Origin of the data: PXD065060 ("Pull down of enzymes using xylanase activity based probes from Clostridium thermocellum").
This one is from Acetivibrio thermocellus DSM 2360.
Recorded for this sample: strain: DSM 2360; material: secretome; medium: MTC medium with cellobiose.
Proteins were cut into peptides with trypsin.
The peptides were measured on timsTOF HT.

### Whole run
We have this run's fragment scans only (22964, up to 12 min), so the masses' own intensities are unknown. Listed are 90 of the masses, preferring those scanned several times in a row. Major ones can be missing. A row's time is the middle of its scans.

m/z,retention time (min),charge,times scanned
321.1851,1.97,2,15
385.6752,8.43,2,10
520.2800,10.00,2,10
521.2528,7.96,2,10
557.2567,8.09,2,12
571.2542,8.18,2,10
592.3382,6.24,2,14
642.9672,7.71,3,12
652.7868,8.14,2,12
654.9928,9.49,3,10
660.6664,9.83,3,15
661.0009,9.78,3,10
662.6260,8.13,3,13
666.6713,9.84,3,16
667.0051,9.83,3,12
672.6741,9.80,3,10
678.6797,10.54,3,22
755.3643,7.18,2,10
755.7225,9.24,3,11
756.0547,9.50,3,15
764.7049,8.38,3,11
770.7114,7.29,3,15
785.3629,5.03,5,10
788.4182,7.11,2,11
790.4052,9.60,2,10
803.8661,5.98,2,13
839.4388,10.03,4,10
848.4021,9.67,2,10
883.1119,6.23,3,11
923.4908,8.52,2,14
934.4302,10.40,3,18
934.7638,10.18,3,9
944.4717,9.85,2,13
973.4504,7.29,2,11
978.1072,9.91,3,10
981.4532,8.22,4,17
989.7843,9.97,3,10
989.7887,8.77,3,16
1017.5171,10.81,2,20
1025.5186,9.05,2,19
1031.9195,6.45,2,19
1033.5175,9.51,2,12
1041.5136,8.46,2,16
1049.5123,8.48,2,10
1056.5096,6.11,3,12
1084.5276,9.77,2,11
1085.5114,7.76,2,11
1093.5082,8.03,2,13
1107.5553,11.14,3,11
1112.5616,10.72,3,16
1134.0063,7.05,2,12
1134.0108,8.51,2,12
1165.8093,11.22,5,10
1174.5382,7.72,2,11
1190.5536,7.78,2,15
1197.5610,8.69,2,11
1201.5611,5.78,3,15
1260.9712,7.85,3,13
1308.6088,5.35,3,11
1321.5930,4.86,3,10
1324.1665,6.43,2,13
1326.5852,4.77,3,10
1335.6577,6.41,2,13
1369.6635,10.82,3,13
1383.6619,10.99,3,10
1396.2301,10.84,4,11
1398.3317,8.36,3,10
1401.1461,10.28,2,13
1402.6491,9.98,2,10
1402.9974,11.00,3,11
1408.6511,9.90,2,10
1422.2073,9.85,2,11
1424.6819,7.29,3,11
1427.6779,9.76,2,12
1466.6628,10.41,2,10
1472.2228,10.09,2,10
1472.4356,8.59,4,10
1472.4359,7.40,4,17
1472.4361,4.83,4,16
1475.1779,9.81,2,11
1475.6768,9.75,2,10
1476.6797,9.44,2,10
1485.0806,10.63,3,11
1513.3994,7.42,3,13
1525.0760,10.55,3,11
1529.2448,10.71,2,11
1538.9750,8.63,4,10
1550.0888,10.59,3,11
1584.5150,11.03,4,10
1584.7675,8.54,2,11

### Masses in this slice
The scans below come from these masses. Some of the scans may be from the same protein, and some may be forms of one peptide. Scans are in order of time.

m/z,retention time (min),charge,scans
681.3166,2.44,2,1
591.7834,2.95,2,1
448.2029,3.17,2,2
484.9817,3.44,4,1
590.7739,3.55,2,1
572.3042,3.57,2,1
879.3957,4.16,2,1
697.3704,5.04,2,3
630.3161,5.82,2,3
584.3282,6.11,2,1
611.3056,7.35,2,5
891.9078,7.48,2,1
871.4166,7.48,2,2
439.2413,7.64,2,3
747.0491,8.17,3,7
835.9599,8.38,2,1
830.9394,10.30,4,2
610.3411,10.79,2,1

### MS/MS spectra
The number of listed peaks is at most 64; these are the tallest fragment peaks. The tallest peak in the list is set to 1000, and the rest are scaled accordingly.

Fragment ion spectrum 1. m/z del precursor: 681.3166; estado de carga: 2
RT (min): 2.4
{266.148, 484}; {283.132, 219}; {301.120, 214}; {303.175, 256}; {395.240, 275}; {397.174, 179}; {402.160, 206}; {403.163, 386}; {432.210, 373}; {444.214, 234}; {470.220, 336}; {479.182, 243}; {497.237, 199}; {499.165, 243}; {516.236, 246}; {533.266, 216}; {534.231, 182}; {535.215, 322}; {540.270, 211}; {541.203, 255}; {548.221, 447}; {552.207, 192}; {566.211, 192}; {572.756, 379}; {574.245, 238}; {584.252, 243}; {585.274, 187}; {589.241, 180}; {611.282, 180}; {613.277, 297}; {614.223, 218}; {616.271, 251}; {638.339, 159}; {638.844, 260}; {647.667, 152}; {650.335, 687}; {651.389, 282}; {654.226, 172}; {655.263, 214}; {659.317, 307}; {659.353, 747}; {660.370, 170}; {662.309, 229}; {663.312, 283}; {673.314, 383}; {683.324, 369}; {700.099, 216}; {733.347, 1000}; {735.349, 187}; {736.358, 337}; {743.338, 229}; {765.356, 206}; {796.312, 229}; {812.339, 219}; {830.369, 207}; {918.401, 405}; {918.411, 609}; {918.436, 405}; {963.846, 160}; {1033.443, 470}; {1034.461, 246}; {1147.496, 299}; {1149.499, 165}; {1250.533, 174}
Putative peptide: ITNDANATEEQR (0.98)
From: SpoIIIAH-like family protein (Cthe_0838, A3DDP4)
Ion assignments: 733.347 is y6, 1033.443 is y9, 918.436 is y8, 1147.496 is y10, 303.175 is y2, 616.271 is y11-NH3^2, 574.245 is y10^2, 444.214 is b4, 662.309 is y5, 830.369 is y7-NH3, 402.160 is int TNDA, 497.237 is b5-H2O, 611.282 is b6-H2O

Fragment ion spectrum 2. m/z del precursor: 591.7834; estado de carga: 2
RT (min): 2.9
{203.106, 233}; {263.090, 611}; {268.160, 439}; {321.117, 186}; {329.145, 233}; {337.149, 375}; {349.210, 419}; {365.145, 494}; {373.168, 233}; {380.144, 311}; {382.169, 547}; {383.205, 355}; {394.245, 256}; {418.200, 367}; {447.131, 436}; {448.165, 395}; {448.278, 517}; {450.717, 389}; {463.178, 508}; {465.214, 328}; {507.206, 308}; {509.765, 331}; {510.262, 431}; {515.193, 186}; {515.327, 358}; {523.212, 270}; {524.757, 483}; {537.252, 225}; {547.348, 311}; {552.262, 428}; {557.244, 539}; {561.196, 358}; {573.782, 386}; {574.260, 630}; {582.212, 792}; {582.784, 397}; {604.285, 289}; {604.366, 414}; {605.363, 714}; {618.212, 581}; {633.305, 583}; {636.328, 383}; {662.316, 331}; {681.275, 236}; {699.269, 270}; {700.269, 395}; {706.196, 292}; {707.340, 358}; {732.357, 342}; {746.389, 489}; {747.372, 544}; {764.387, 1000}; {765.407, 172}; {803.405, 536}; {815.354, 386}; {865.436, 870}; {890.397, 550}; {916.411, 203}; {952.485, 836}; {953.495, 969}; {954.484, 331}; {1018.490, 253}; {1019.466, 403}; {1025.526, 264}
Putative peptide: ETSTC[Carbamidomethyl]GVVTTK (0.99)
From: Endoglucanase G (celG, Q05332)
Ion assignments: 764.387 is y7, 953.495 is y9 iso1, 865.436 is y8, 952.485 is y9, 618.212 is b6-H2O, 747.372 is y7-NH3, 448.278 is y4, 746.389 is y7-H2O, 349.210 is y3, 604.366 is y6, 582.784 is parent-H2O^2, 561.196 is b5-H2O, 547.348 is y5, 203.106 is a2

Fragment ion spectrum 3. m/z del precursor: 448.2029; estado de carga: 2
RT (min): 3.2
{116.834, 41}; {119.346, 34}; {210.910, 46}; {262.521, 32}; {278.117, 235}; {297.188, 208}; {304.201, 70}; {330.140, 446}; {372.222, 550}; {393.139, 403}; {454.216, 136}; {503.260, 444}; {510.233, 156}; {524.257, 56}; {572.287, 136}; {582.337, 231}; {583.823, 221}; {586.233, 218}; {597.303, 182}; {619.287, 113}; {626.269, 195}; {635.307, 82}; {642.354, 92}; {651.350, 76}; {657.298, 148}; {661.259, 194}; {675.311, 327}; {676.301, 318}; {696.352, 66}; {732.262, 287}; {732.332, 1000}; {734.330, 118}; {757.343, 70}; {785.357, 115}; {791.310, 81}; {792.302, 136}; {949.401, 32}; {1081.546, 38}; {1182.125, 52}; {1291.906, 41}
Putative peptide: YGGDMPGAK (0.99)
From: Fructose-bisphosphate aldolase (Cthe_0349, A3DCA8)
Ion assignments: 732.332 is y8, 372.222 is y4, 503.260 is y5, 393.139 is b4, 675.311 is y7, 657.298 is y7-H2O

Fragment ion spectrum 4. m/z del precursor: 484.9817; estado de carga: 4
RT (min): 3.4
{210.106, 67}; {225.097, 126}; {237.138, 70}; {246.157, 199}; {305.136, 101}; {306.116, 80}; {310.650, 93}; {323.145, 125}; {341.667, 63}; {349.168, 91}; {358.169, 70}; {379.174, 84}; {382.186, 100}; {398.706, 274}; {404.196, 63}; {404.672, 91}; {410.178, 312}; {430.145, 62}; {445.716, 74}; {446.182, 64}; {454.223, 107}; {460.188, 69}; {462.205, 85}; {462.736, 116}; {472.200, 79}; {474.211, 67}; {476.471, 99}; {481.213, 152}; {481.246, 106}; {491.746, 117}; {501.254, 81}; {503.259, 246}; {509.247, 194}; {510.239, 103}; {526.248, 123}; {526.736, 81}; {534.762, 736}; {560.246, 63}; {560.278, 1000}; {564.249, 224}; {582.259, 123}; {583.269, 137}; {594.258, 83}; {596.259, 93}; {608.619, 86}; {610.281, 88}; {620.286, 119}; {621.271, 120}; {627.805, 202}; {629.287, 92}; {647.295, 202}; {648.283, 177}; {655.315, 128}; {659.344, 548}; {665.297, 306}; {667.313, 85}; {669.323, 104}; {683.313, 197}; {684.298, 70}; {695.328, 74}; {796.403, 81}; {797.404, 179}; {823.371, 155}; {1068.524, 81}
Putative peptide: NAHSATTWSGQHVGGAEAR (0.75); alternatively other (0.25)
Ion assignments: 560.278 is y6, 534.762 is y11^2, 659.344 is y7, 410.178 is b4, 665.297 is b7-H2O, 398.706 is y8^2, 503.259 is y5, 564.249 is b6-H2O, 627.805 is y12^2, 246.157 is y2, 683.313 is b7, 481.213 is b5, 655.315 is a7, 225.097 is int HS, 323.145 is b3, 526.248 is y11-NH3^2, 582.259 is b6, 462.736 is y9^2, 454.223 is y9-NH3^2, 669.323 is y13-H2O^2, 305.136 is b3-H2O, 382.186 is a4, 1068.524 is y11, 796.403 is y8, 306.116 is b3-NH3, 358.169 is y3-NH3

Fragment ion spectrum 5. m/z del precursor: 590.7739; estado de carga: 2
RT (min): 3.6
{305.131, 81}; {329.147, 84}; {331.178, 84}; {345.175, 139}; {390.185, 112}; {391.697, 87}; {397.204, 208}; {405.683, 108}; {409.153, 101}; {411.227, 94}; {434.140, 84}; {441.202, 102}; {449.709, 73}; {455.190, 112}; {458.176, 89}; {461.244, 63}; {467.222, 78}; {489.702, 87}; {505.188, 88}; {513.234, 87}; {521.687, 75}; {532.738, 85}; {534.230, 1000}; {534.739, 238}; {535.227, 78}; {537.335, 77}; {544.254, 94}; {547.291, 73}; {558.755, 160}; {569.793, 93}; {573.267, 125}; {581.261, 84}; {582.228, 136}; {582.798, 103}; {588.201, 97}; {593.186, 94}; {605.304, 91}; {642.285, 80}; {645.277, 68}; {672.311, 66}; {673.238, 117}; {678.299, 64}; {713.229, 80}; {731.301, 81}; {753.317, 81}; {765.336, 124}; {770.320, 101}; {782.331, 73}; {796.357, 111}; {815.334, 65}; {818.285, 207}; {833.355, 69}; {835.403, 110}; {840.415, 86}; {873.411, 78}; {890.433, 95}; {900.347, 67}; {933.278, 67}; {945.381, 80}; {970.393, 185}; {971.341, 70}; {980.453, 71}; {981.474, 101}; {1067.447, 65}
Putative peptide: LPAEEEDSYK (0.90)
From: DUF4340 domain-containing protein (Cthe_2709, A3DIX9)
Ion assignments: 534.230 is y9^2, 397.204 is y3, 970.393 is y8, 770.320 is y6, 411.227 is b4, 1067.447 is y9

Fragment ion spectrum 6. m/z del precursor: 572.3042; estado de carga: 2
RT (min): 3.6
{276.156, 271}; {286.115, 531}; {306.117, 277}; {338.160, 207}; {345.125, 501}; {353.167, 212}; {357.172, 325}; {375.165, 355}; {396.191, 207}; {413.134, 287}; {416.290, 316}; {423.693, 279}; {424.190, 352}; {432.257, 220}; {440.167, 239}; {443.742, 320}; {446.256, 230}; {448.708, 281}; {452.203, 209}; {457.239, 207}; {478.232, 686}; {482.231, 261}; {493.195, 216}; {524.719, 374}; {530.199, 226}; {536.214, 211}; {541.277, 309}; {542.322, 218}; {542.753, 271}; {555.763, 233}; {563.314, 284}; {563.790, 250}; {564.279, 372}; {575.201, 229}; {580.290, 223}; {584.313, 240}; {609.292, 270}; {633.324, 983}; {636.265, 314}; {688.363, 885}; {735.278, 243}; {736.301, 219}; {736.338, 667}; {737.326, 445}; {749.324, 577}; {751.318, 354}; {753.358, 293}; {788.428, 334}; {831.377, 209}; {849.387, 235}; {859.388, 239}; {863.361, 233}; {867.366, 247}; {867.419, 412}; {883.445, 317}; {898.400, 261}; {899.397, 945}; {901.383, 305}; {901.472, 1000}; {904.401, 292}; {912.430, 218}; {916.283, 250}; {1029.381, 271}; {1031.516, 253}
Putative peptide: IENVNQAVEK (0.90)
From: Methyl-accepting chemotaxis sensory transducer (Cthe_2663, A3DIT3)
Ion assignments: 901.472 is y8, 688.363 is y6, 357.172 is b3, 276.156 is y2, 563.790 is parent-NH3^2, 446.256 is y4

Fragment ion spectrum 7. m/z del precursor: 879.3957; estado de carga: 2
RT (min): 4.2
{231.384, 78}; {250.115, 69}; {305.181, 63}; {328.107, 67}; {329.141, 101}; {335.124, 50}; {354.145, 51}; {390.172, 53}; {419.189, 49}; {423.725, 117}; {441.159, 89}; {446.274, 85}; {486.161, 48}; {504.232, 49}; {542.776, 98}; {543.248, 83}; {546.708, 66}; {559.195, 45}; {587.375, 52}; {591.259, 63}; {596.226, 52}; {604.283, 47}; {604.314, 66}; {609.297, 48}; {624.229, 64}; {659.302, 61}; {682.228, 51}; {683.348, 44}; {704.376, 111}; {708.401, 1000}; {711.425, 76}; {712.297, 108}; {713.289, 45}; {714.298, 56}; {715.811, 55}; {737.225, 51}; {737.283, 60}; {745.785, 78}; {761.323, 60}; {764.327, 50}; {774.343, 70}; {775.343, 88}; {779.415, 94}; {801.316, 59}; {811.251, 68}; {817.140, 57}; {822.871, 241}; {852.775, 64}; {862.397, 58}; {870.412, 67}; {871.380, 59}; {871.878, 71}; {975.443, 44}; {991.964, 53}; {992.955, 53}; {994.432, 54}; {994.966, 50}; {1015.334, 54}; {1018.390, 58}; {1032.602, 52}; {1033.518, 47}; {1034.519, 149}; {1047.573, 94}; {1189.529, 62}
Putative peptide: NPPASANMDAADVNADGK (0.60); alternatively other (0.40)
From: Endoglucanase G (celG, Q05332), if the peptide is right
Ion assignments: 504.232 is y5, 975.443 is y10

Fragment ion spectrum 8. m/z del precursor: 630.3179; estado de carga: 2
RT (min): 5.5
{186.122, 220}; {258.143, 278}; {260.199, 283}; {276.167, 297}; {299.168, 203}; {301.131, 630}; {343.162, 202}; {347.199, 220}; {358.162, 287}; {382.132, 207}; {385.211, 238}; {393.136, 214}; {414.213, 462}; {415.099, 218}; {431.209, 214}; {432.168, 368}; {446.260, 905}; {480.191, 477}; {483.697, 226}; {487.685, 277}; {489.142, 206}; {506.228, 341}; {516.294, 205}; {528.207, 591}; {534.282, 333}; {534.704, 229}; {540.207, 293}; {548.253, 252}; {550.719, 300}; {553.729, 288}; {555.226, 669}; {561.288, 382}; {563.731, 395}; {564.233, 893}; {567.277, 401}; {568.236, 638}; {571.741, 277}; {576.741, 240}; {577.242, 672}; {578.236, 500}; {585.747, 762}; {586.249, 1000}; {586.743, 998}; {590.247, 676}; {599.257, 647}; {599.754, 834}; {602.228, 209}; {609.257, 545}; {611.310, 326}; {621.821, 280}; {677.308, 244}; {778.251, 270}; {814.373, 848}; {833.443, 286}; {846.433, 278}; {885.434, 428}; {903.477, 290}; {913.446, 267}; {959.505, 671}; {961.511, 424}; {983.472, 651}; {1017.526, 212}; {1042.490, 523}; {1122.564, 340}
Putative peptide: HYIDGIDVEAK (0.99)
From: DUF4340 domain-containing protein (Cthe_2709, A3DIX9)
Ion assignments: 446.260 is y4, 814.373 is b7, 959.505 is y9, 301.131 is b2, 1042.490 is b9, 414.213 is b3, 561.288 is y5, 1122.564 is y10, 846.433 is y8, 913.446 is b8, 548.253 is b10-H2O^2, 385.211 is int GIDV, 347.199 is y3

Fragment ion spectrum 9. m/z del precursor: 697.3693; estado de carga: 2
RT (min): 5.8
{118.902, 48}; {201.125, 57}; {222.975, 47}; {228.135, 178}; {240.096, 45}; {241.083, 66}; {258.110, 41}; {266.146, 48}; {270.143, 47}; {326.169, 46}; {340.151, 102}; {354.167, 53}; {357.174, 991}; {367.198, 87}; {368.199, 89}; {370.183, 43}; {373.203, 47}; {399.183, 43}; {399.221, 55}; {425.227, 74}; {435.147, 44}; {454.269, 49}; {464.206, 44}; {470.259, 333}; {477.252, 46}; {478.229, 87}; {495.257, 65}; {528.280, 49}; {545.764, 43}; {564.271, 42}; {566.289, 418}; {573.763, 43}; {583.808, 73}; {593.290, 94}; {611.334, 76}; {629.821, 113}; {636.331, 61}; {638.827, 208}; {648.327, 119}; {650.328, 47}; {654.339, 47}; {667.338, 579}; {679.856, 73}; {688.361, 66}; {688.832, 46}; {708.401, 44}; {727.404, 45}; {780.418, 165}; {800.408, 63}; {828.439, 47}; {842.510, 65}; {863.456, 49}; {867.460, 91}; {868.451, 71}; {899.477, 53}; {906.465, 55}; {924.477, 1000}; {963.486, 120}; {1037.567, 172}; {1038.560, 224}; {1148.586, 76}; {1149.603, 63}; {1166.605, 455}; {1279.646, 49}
Putative peptide: VQEIGSITAQYGK (0.99)
From: Iron-containing alcohol dehydrogenase (Cthe_0394, A3DCF3)
Ion assignments: 924.477 is y9, 357.174 is b3, 667.338 is y6, 1166.605 is y11, 566.289 is y5, 470.259 is b4, 638.827 is y12-H2O^2, 228.135 is b2, 1037.567 is y10, 780.418 is y7, 340.151 is b3-NH3, 867.460 is y8, 367.198 is y3, 478.229 is y4-NH3, 1148.586 is y11-H2O, 425.227 is y8-H2O^2, 583.808 is y11^2, 688.361 is parent-H2O^2, 495.257 is y4, 201.125 is int SI, 906.465 is y9-H2O, 899.477 is b9, 828.439 is b8, 727.404 is b7, 240.096 is int QE-H2O, 258.110 is int QE

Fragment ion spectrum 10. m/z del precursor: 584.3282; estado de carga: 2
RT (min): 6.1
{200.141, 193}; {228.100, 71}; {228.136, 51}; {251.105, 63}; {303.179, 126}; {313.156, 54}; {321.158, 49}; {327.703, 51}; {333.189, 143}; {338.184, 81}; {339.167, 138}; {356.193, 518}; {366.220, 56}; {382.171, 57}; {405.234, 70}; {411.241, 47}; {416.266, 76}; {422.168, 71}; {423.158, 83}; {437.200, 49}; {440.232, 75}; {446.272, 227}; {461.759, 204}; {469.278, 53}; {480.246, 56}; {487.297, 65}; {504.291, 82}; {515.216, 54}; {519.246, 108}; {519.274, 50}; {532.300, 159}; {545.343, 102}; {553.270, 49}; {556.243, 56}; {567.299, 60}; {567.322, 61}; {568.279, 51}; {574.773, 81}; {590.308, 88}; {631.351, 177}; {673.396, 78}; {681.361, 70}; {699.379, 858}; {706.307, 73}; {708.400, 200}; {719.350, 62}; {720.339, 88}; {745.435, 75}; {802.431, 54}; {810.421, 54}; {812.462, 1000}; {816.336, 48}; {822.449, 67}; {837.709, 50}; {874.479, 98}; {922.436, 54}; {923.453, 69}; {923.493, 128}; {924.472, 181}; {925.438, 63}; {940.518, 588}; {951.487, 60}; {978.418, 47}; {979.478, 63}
Putative peptide: NIQIYNFKK (0.40); alternatively other (0.60)
From: S-layer domain-containing protein (Cthe_1368, A3DF71), if the peptide is right
Ion assignments: 812.462 is y6, 699.379 is y5, 940.518 is y7, 356.193 is b3, 200.141 is a2, 339.167 is b3-NH3, 923.493 is y7-NH3, 338.184 is b3-H2O, 469.278 is b4, 228.136 is b2

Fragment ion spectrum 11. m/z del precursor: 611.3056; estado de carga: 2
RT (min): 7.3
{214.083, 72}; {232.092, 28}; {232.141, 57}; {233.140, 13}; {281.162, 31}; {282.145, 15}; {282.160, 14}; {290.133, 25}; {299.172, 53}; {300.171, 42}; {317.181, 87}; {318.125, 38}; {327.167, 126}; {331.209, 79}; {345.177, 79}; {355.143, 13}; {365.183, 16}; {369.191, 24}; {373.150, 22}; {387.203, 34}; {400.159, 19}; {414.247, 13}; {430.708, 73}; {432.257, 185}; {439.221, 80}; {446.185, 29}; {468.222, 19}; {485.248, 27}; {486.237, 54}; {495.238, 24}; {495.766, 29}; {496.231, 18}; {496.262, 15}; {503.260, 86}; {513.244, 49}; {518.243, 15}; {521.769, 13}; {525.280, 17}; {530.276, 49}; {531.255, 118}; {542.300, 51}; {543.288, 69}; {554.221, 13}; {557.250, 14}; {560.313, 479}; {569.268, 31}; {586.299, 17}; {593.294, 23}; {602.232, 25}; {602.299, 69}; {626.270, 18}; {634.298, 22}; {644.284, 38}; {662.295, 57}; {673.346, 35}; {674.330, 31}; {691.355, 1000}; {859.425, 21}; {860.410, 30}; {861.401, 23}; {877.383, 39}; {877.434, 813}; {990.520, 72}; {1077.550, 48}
Putative peptide: GSSIVTEWNTK (0.98)
From: Dockerin type 1 (Cthe_2038, A3DH18)
Ion assignments: 877.434 is y7, 327.167 is b4-H2O, 531.255 is y4-NH3, 317.181 is a4, 439.221 is y7^2, 345.177 is b4, 430.708 is y7-NH3^2, 990.520 is y8, 214.083 is b3-H2O, 602.299 is parent-H2O^2, 530.276 is y4-H2O, 1077.550 is y9, 674.330 is b7, 860.410 is b8, 495.766 is y8^2, 232.092 is b3, 859.425 is y7-H2O

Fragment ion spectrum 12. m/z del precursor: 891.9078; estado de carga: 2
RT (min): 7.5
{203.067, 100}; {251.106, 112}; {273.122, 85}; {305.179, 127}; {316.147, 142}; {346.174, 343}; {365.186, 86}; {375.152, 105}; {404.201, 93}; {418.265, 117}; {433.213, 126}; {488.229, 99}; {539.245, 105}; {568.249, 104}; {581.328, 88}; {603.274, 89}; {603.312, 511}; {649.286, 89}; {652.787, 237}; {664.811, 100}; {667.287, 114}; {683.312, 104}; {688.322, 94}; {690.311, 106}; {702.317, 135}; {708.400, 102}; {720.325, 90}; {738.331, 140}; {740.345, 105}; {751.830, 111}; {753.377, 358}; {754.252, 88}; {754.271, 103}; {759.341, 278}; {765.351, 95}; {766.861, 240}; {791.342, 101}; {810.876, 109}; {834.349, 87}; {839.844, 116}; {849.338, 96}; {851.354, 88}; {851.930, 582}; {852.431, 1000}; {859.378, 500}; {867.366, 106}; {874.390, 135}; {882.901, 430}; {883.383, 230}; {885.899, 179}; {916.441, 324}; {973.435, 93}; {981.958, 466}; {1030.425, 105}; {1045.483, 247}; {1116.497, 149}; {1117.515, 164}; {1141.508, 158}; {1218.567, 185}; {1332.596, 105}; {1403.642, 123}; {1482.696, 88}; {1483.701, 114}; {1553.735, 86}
Putative peptide: YSISDTAEYGDYITGK (0.99)
From: Ketol-acid reductoisomerase (NADP(+)) (ilvC, A3DIE1)
Ion assignments: 882.901 is parent-H2O^2, 753.377 is y7, 346.174 is b3-H2O, 916.441 is y8, 1045.483 is y9, 766.861 is y14^2, 883.383 is parent-NH3^2, 738.331 is b7, 305.179 is y3, 433.213 is b4-H2O, 418.265 is y4, 667.287 is b6, 251.106 is b2, 867.366 is b8, 1030.425 is b9, 1332.596 is y12, 375.152 is int SDTA, 720.325 is b7-H2O, 649.286 is b6-H2O, 581.328 is y5

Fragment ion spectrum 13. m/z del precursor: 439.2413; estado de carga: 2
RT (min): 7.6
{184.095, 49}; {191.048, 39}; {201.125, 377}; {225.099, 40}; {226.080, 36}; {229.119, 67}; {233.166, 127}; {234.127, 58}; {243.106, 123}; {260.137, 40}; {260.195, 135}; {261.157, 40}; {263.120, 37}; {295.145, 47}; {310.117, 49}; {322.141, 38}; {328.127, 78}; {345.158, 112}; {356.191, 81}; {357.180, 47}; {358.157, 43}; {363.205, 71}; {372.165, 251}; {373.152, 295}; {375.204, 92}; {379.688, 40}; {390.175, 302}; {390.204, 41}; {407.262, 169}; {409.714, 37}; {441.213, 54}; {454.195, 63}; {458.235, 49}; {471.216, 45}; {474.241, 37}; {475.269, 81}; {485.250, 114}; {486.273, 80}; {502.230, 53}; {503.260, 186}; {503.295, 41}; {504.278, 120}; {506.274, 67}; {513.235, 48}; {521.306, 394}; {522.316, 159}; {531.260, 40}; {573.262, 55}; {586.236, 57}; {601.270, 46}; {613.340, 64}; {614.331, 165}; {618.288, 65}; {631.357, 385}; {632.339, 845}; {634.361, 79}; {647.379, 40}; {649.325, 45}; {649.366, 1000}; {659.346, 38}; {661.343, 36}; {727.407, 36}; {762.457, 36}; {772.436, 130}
Putative peptide: DLFNQIK (0.70); alternatively other (0.30)
From: Translation initiation factor IF-2 (infB, A3DE44), if the peptide is right
Ion assignments: 649.366 is y5, 632.339 is y5-NH3, 201.125 is a2, 390.175 is int FNQ, 503.260 is int LFNQ, 260.195 is y2, 375.204 is int LFN, 356.191 is int NQI, 229.119 is b2, 618.288 is b5, 601.270 is b5-NH3, 762.457 is y6

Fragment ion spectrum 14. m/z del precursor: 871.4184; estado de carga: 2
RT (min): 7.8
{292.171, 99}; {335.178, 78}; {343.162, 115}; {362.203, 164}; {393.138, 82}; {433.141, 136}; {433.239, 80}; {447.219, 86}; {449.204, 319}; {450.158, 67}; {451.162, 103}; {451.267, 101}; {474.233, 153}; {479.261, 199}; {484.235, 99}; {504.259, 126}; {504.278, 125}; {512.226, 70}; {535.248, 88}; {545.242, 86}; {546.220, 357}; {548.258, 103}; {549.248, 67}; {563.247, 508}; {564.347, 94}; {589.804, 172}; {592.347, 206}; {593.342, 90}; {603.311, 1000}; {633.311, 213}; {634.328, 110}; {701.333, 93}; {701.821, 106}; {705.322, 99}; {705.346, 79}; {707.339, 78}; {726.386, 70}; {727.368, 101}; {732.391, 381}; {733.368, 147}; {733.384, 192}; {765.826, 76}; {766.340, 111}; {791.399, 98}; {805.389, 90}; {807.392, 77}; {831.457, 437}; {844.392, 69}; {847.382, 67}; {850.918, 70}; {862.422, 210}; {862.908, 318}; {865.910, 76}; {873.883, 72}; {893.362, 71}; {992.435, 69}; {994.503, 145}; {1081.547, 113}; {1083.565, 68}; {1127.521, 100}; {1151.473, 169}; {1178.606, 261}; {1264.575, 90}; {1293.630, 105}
Putative peptide: YGLDN[Deamidated]PSYVVEAAAGSK (0.70); alternatively YGLDNPSYVVEAAAGSK with an M+1 precursor (0.30)
The 1 Da shift has two readings: isotope or deamidation.
From: DUF4340 domain-containing protein (Cthe_2709, A3DIX9)
Ion assignments (best match): 831.457 is y9, 732.391 is y8, 546.220 is b5-H2O, 449.204 is b4, 862.908 is parent-NH3^2, 1178.606 is y12, 633.311 is y7, 862.422 is parent-H2O^2, 589.804 is y12^2, 362.203 is y4, 994.503 is y10, 504.278 is y6, 343.162 is int EAAA, 1081.547 is y11, 1293.630 is y13, 433.239 is y5, 893.362 is b8-H2O, 992.435 is b9-H2O

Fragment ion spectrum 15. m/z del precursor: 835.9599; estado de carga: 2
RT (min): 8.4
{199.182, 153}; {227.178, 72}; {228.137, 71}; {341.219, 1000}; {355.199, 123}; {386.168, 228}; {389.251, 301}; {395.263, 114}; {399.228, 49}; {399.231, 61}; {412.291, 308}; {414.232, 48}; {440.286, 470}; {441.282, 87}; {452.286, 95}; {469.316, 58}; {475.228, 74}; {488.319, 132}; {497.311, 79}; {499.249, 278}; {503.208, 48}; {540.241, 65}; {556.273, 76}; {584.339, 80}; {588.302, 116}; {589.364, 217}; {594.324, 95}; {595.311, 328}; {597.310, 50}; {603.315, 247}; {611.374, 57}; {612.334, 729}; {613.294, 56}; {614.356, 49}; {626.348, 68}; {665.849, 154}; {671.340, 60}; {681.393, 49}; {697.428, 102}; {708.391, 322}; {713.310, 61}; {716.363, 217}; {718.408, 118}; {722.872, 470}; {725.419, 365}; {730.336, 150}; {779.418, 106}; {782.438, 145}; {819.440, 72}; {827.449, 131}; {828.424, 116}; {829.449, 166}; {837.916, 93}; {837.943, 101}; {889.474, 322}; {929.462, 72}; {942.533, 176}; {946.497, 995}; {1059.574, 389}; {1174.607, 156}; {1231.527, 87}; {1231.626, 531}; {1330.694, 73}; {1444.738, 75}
Putative peptide: none found

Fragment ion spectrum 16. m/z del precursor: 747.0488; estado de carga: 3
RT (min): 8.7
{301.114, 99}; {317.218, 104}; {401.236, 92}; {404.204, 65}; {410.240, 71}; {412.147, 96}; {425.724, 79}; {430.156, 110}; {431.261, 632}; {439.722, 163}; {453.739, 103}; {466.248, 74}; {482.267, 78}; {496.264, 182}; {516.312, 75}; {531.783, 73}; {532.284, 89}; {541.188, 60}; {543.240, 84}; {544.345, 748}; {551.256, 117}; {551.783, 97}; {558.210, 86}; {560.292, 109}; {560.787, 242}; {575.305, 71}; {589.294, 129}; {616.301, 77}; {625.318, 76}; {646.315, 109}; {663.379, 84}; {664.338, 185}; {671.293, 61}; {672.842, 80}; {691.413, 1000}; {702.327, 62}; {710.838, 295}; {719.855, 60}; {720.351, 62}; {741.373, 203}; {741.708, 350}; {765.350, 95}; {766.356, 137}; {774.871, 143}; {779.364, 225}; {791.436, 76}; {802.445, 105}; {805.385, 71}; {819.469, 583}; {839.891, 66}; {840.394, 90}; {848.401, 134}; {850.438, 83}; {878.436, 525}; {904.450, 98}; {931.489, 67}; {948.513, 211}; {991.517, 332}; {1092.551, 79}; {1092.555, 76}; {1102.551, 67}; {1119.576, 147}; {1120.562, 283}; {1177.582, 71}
Putative peptide: AGQAIHIINNDTLLH[Oxidation]TSNYK (0.30); alternatively other (0.70)
From: Dockerin type 1 (Cthe_2038, A3DH18), if the peptide is right
Ion assignments: 878.436 is y7, 741.708 is parent-NH3^3 iso1, 991.517 is y8, 741.373 is parent-NH3^3, 496.264 is y8^2, 439.722 is y7^2, 560.292 is b6-H2O, 765.350 is y6, 672.842 is b13-NH3^2, 616.301 is b12-NH3^2, 1092.555 is y9

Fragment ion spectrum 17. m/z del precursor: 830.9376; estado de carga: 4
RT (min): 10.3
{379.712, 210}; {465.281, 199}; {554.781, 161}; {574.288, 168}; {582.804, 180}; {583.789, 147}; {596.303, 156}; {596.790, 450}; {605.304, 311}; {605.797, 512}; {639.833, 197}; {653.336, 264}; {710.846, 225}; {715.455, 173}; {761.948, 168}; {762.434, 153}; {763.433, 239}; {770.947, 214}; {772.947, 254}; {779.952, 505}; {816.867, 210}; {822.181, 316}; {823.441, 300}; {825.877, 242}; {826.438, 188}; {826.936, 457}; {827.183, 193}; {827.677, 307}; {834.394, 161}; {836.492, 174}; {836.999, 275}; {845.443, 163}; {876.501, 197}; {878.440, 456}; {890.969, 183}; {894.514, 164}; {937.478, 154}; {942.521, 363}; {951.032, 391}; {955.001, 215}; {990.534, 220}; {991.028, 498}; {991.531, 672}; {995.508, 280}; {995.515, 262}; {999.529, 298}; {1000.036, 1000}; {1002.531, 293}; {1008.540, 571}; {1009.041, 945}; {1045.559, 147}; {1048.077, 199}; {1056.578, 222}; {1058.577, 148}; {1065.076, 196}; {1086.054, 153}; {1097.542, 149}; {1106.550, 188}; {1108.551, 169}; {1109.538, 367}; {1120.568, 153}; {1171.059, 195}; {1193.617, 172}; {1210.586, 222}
Putative peptide: TGQTPFEFKELLADVEDGLSVPVSEINNIR with an M+3 precursor (0.50); alternatively other (0.50)
From: Peptidase U32, collagenase (Cthe_2086, A3DH64), if the peptide is right
Ion assignments: 955.001 is y18-H2O^2, 379.712 is y6^2, 639.833 is b11^2, 845.443 is y7

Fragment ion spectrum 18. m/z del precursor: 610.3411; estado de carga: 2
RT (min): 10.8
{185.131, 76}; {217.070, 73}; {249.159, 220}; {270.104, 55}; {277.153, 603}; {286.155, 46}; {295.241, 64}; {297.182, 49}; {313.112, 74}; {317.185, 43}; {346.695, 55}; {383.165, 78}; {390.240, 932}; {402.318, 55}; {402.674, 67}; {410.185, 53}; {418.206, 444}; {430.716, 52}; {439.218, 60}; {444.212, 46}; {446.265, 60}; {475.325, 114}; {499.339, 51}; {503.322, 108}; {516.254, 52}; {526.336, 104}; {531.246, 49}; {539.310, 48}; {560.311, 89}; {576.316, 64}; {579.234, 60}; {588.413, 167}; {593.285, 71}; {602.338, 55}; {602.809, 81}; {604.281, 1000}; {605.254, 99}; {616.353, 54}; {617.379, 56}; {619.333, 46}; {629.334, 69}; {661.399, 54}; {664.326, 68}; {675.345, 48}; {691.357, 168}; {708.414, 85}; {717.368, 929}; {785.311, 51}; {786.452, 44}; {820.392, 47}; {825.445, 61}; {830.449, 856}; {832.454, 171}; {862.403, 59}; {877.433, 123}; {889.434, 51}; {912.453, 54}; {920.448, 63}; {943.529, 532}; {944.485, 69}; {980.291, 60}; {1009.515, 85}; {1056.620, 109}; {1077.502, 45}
Putative peptide: unknown

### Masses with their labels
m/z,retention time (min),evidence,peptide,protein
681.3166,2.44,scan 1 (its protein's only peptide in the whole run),ITNDANATEEQR,SpoIIIAH-like family protein (A3DDP4) (rests on one peptide)
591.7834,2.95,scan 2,ETSTC[Carbamidomethyl]GVVTTK,celG
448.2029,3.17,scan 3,YGGDMPGAK,Fructose-bisphosphate aldolase (A3DCA8)
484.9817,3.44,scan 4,NAHSATTWSGQHVGGAEAR (uncertain),-
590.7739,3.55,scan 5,LPAEEEDSYK,DUF4340 domain-containing protein (A3DIX9)
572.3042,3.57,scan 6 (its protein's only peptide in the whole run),IENVNQAVEK,Methyl-accepting chemotaxis sensory transducer (A3DIT3) (rests on one peptide)
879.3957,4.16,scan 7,NPPASANMDAADVNADGK (uncertain),"celG, if the peptide is right"
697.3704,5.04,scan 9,VQEIGSITAQYGK,Iron-containing alcohol dehydrogenase (A3DCF3)
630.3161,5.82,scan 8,HYIDGIDVEAK,DUF4340 domain-containing protein (A3DIX9)
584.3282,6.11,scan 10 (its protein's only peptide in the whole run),NIQIYNFKK (only a guess),"S-layer domain-containing protein (A3DF71), if the peptide is right (rests on one peptide)"
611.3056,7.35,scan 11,GSSIVTEWNTK,Dockerin type 1 (A3DH18)
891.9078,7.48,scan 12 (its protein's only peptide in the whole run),YSISDTAEYGDYITGK,ilvC (rests on one peptide)
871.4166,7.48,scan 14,YGLDN[Deamidated]PSYVVEAAAGSK (uncertain),DUF4340 domain-containing protein (A3DIX9)
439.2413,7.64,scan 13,DLFNQIK (uncertain),"infB, if the peptide is right"
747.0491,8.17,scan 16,AGQAIHIINNDTLLH[Oxidation]TSNYK (only a guess),"Dockerin type 1 (A3DH18), if the peptide is right"
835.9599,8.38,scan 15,unlabelled,-
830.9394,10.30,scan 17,TGQTPFEFKELLADVEDGLSVPVSEINNIR with an M+3 precursor (only a guess),"Peptidase U32, collagenase (A3DH64), if the peptide is right"
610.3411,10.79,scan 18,unlabelled,-

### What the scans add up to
- Scans 5, 8 and 14: 3 peptides of DUF4340 domain-containing protein (Cthe_2709, A3DIX9). These scans cover residues 31-40, 251-267 and 377-387 of its 492 residues.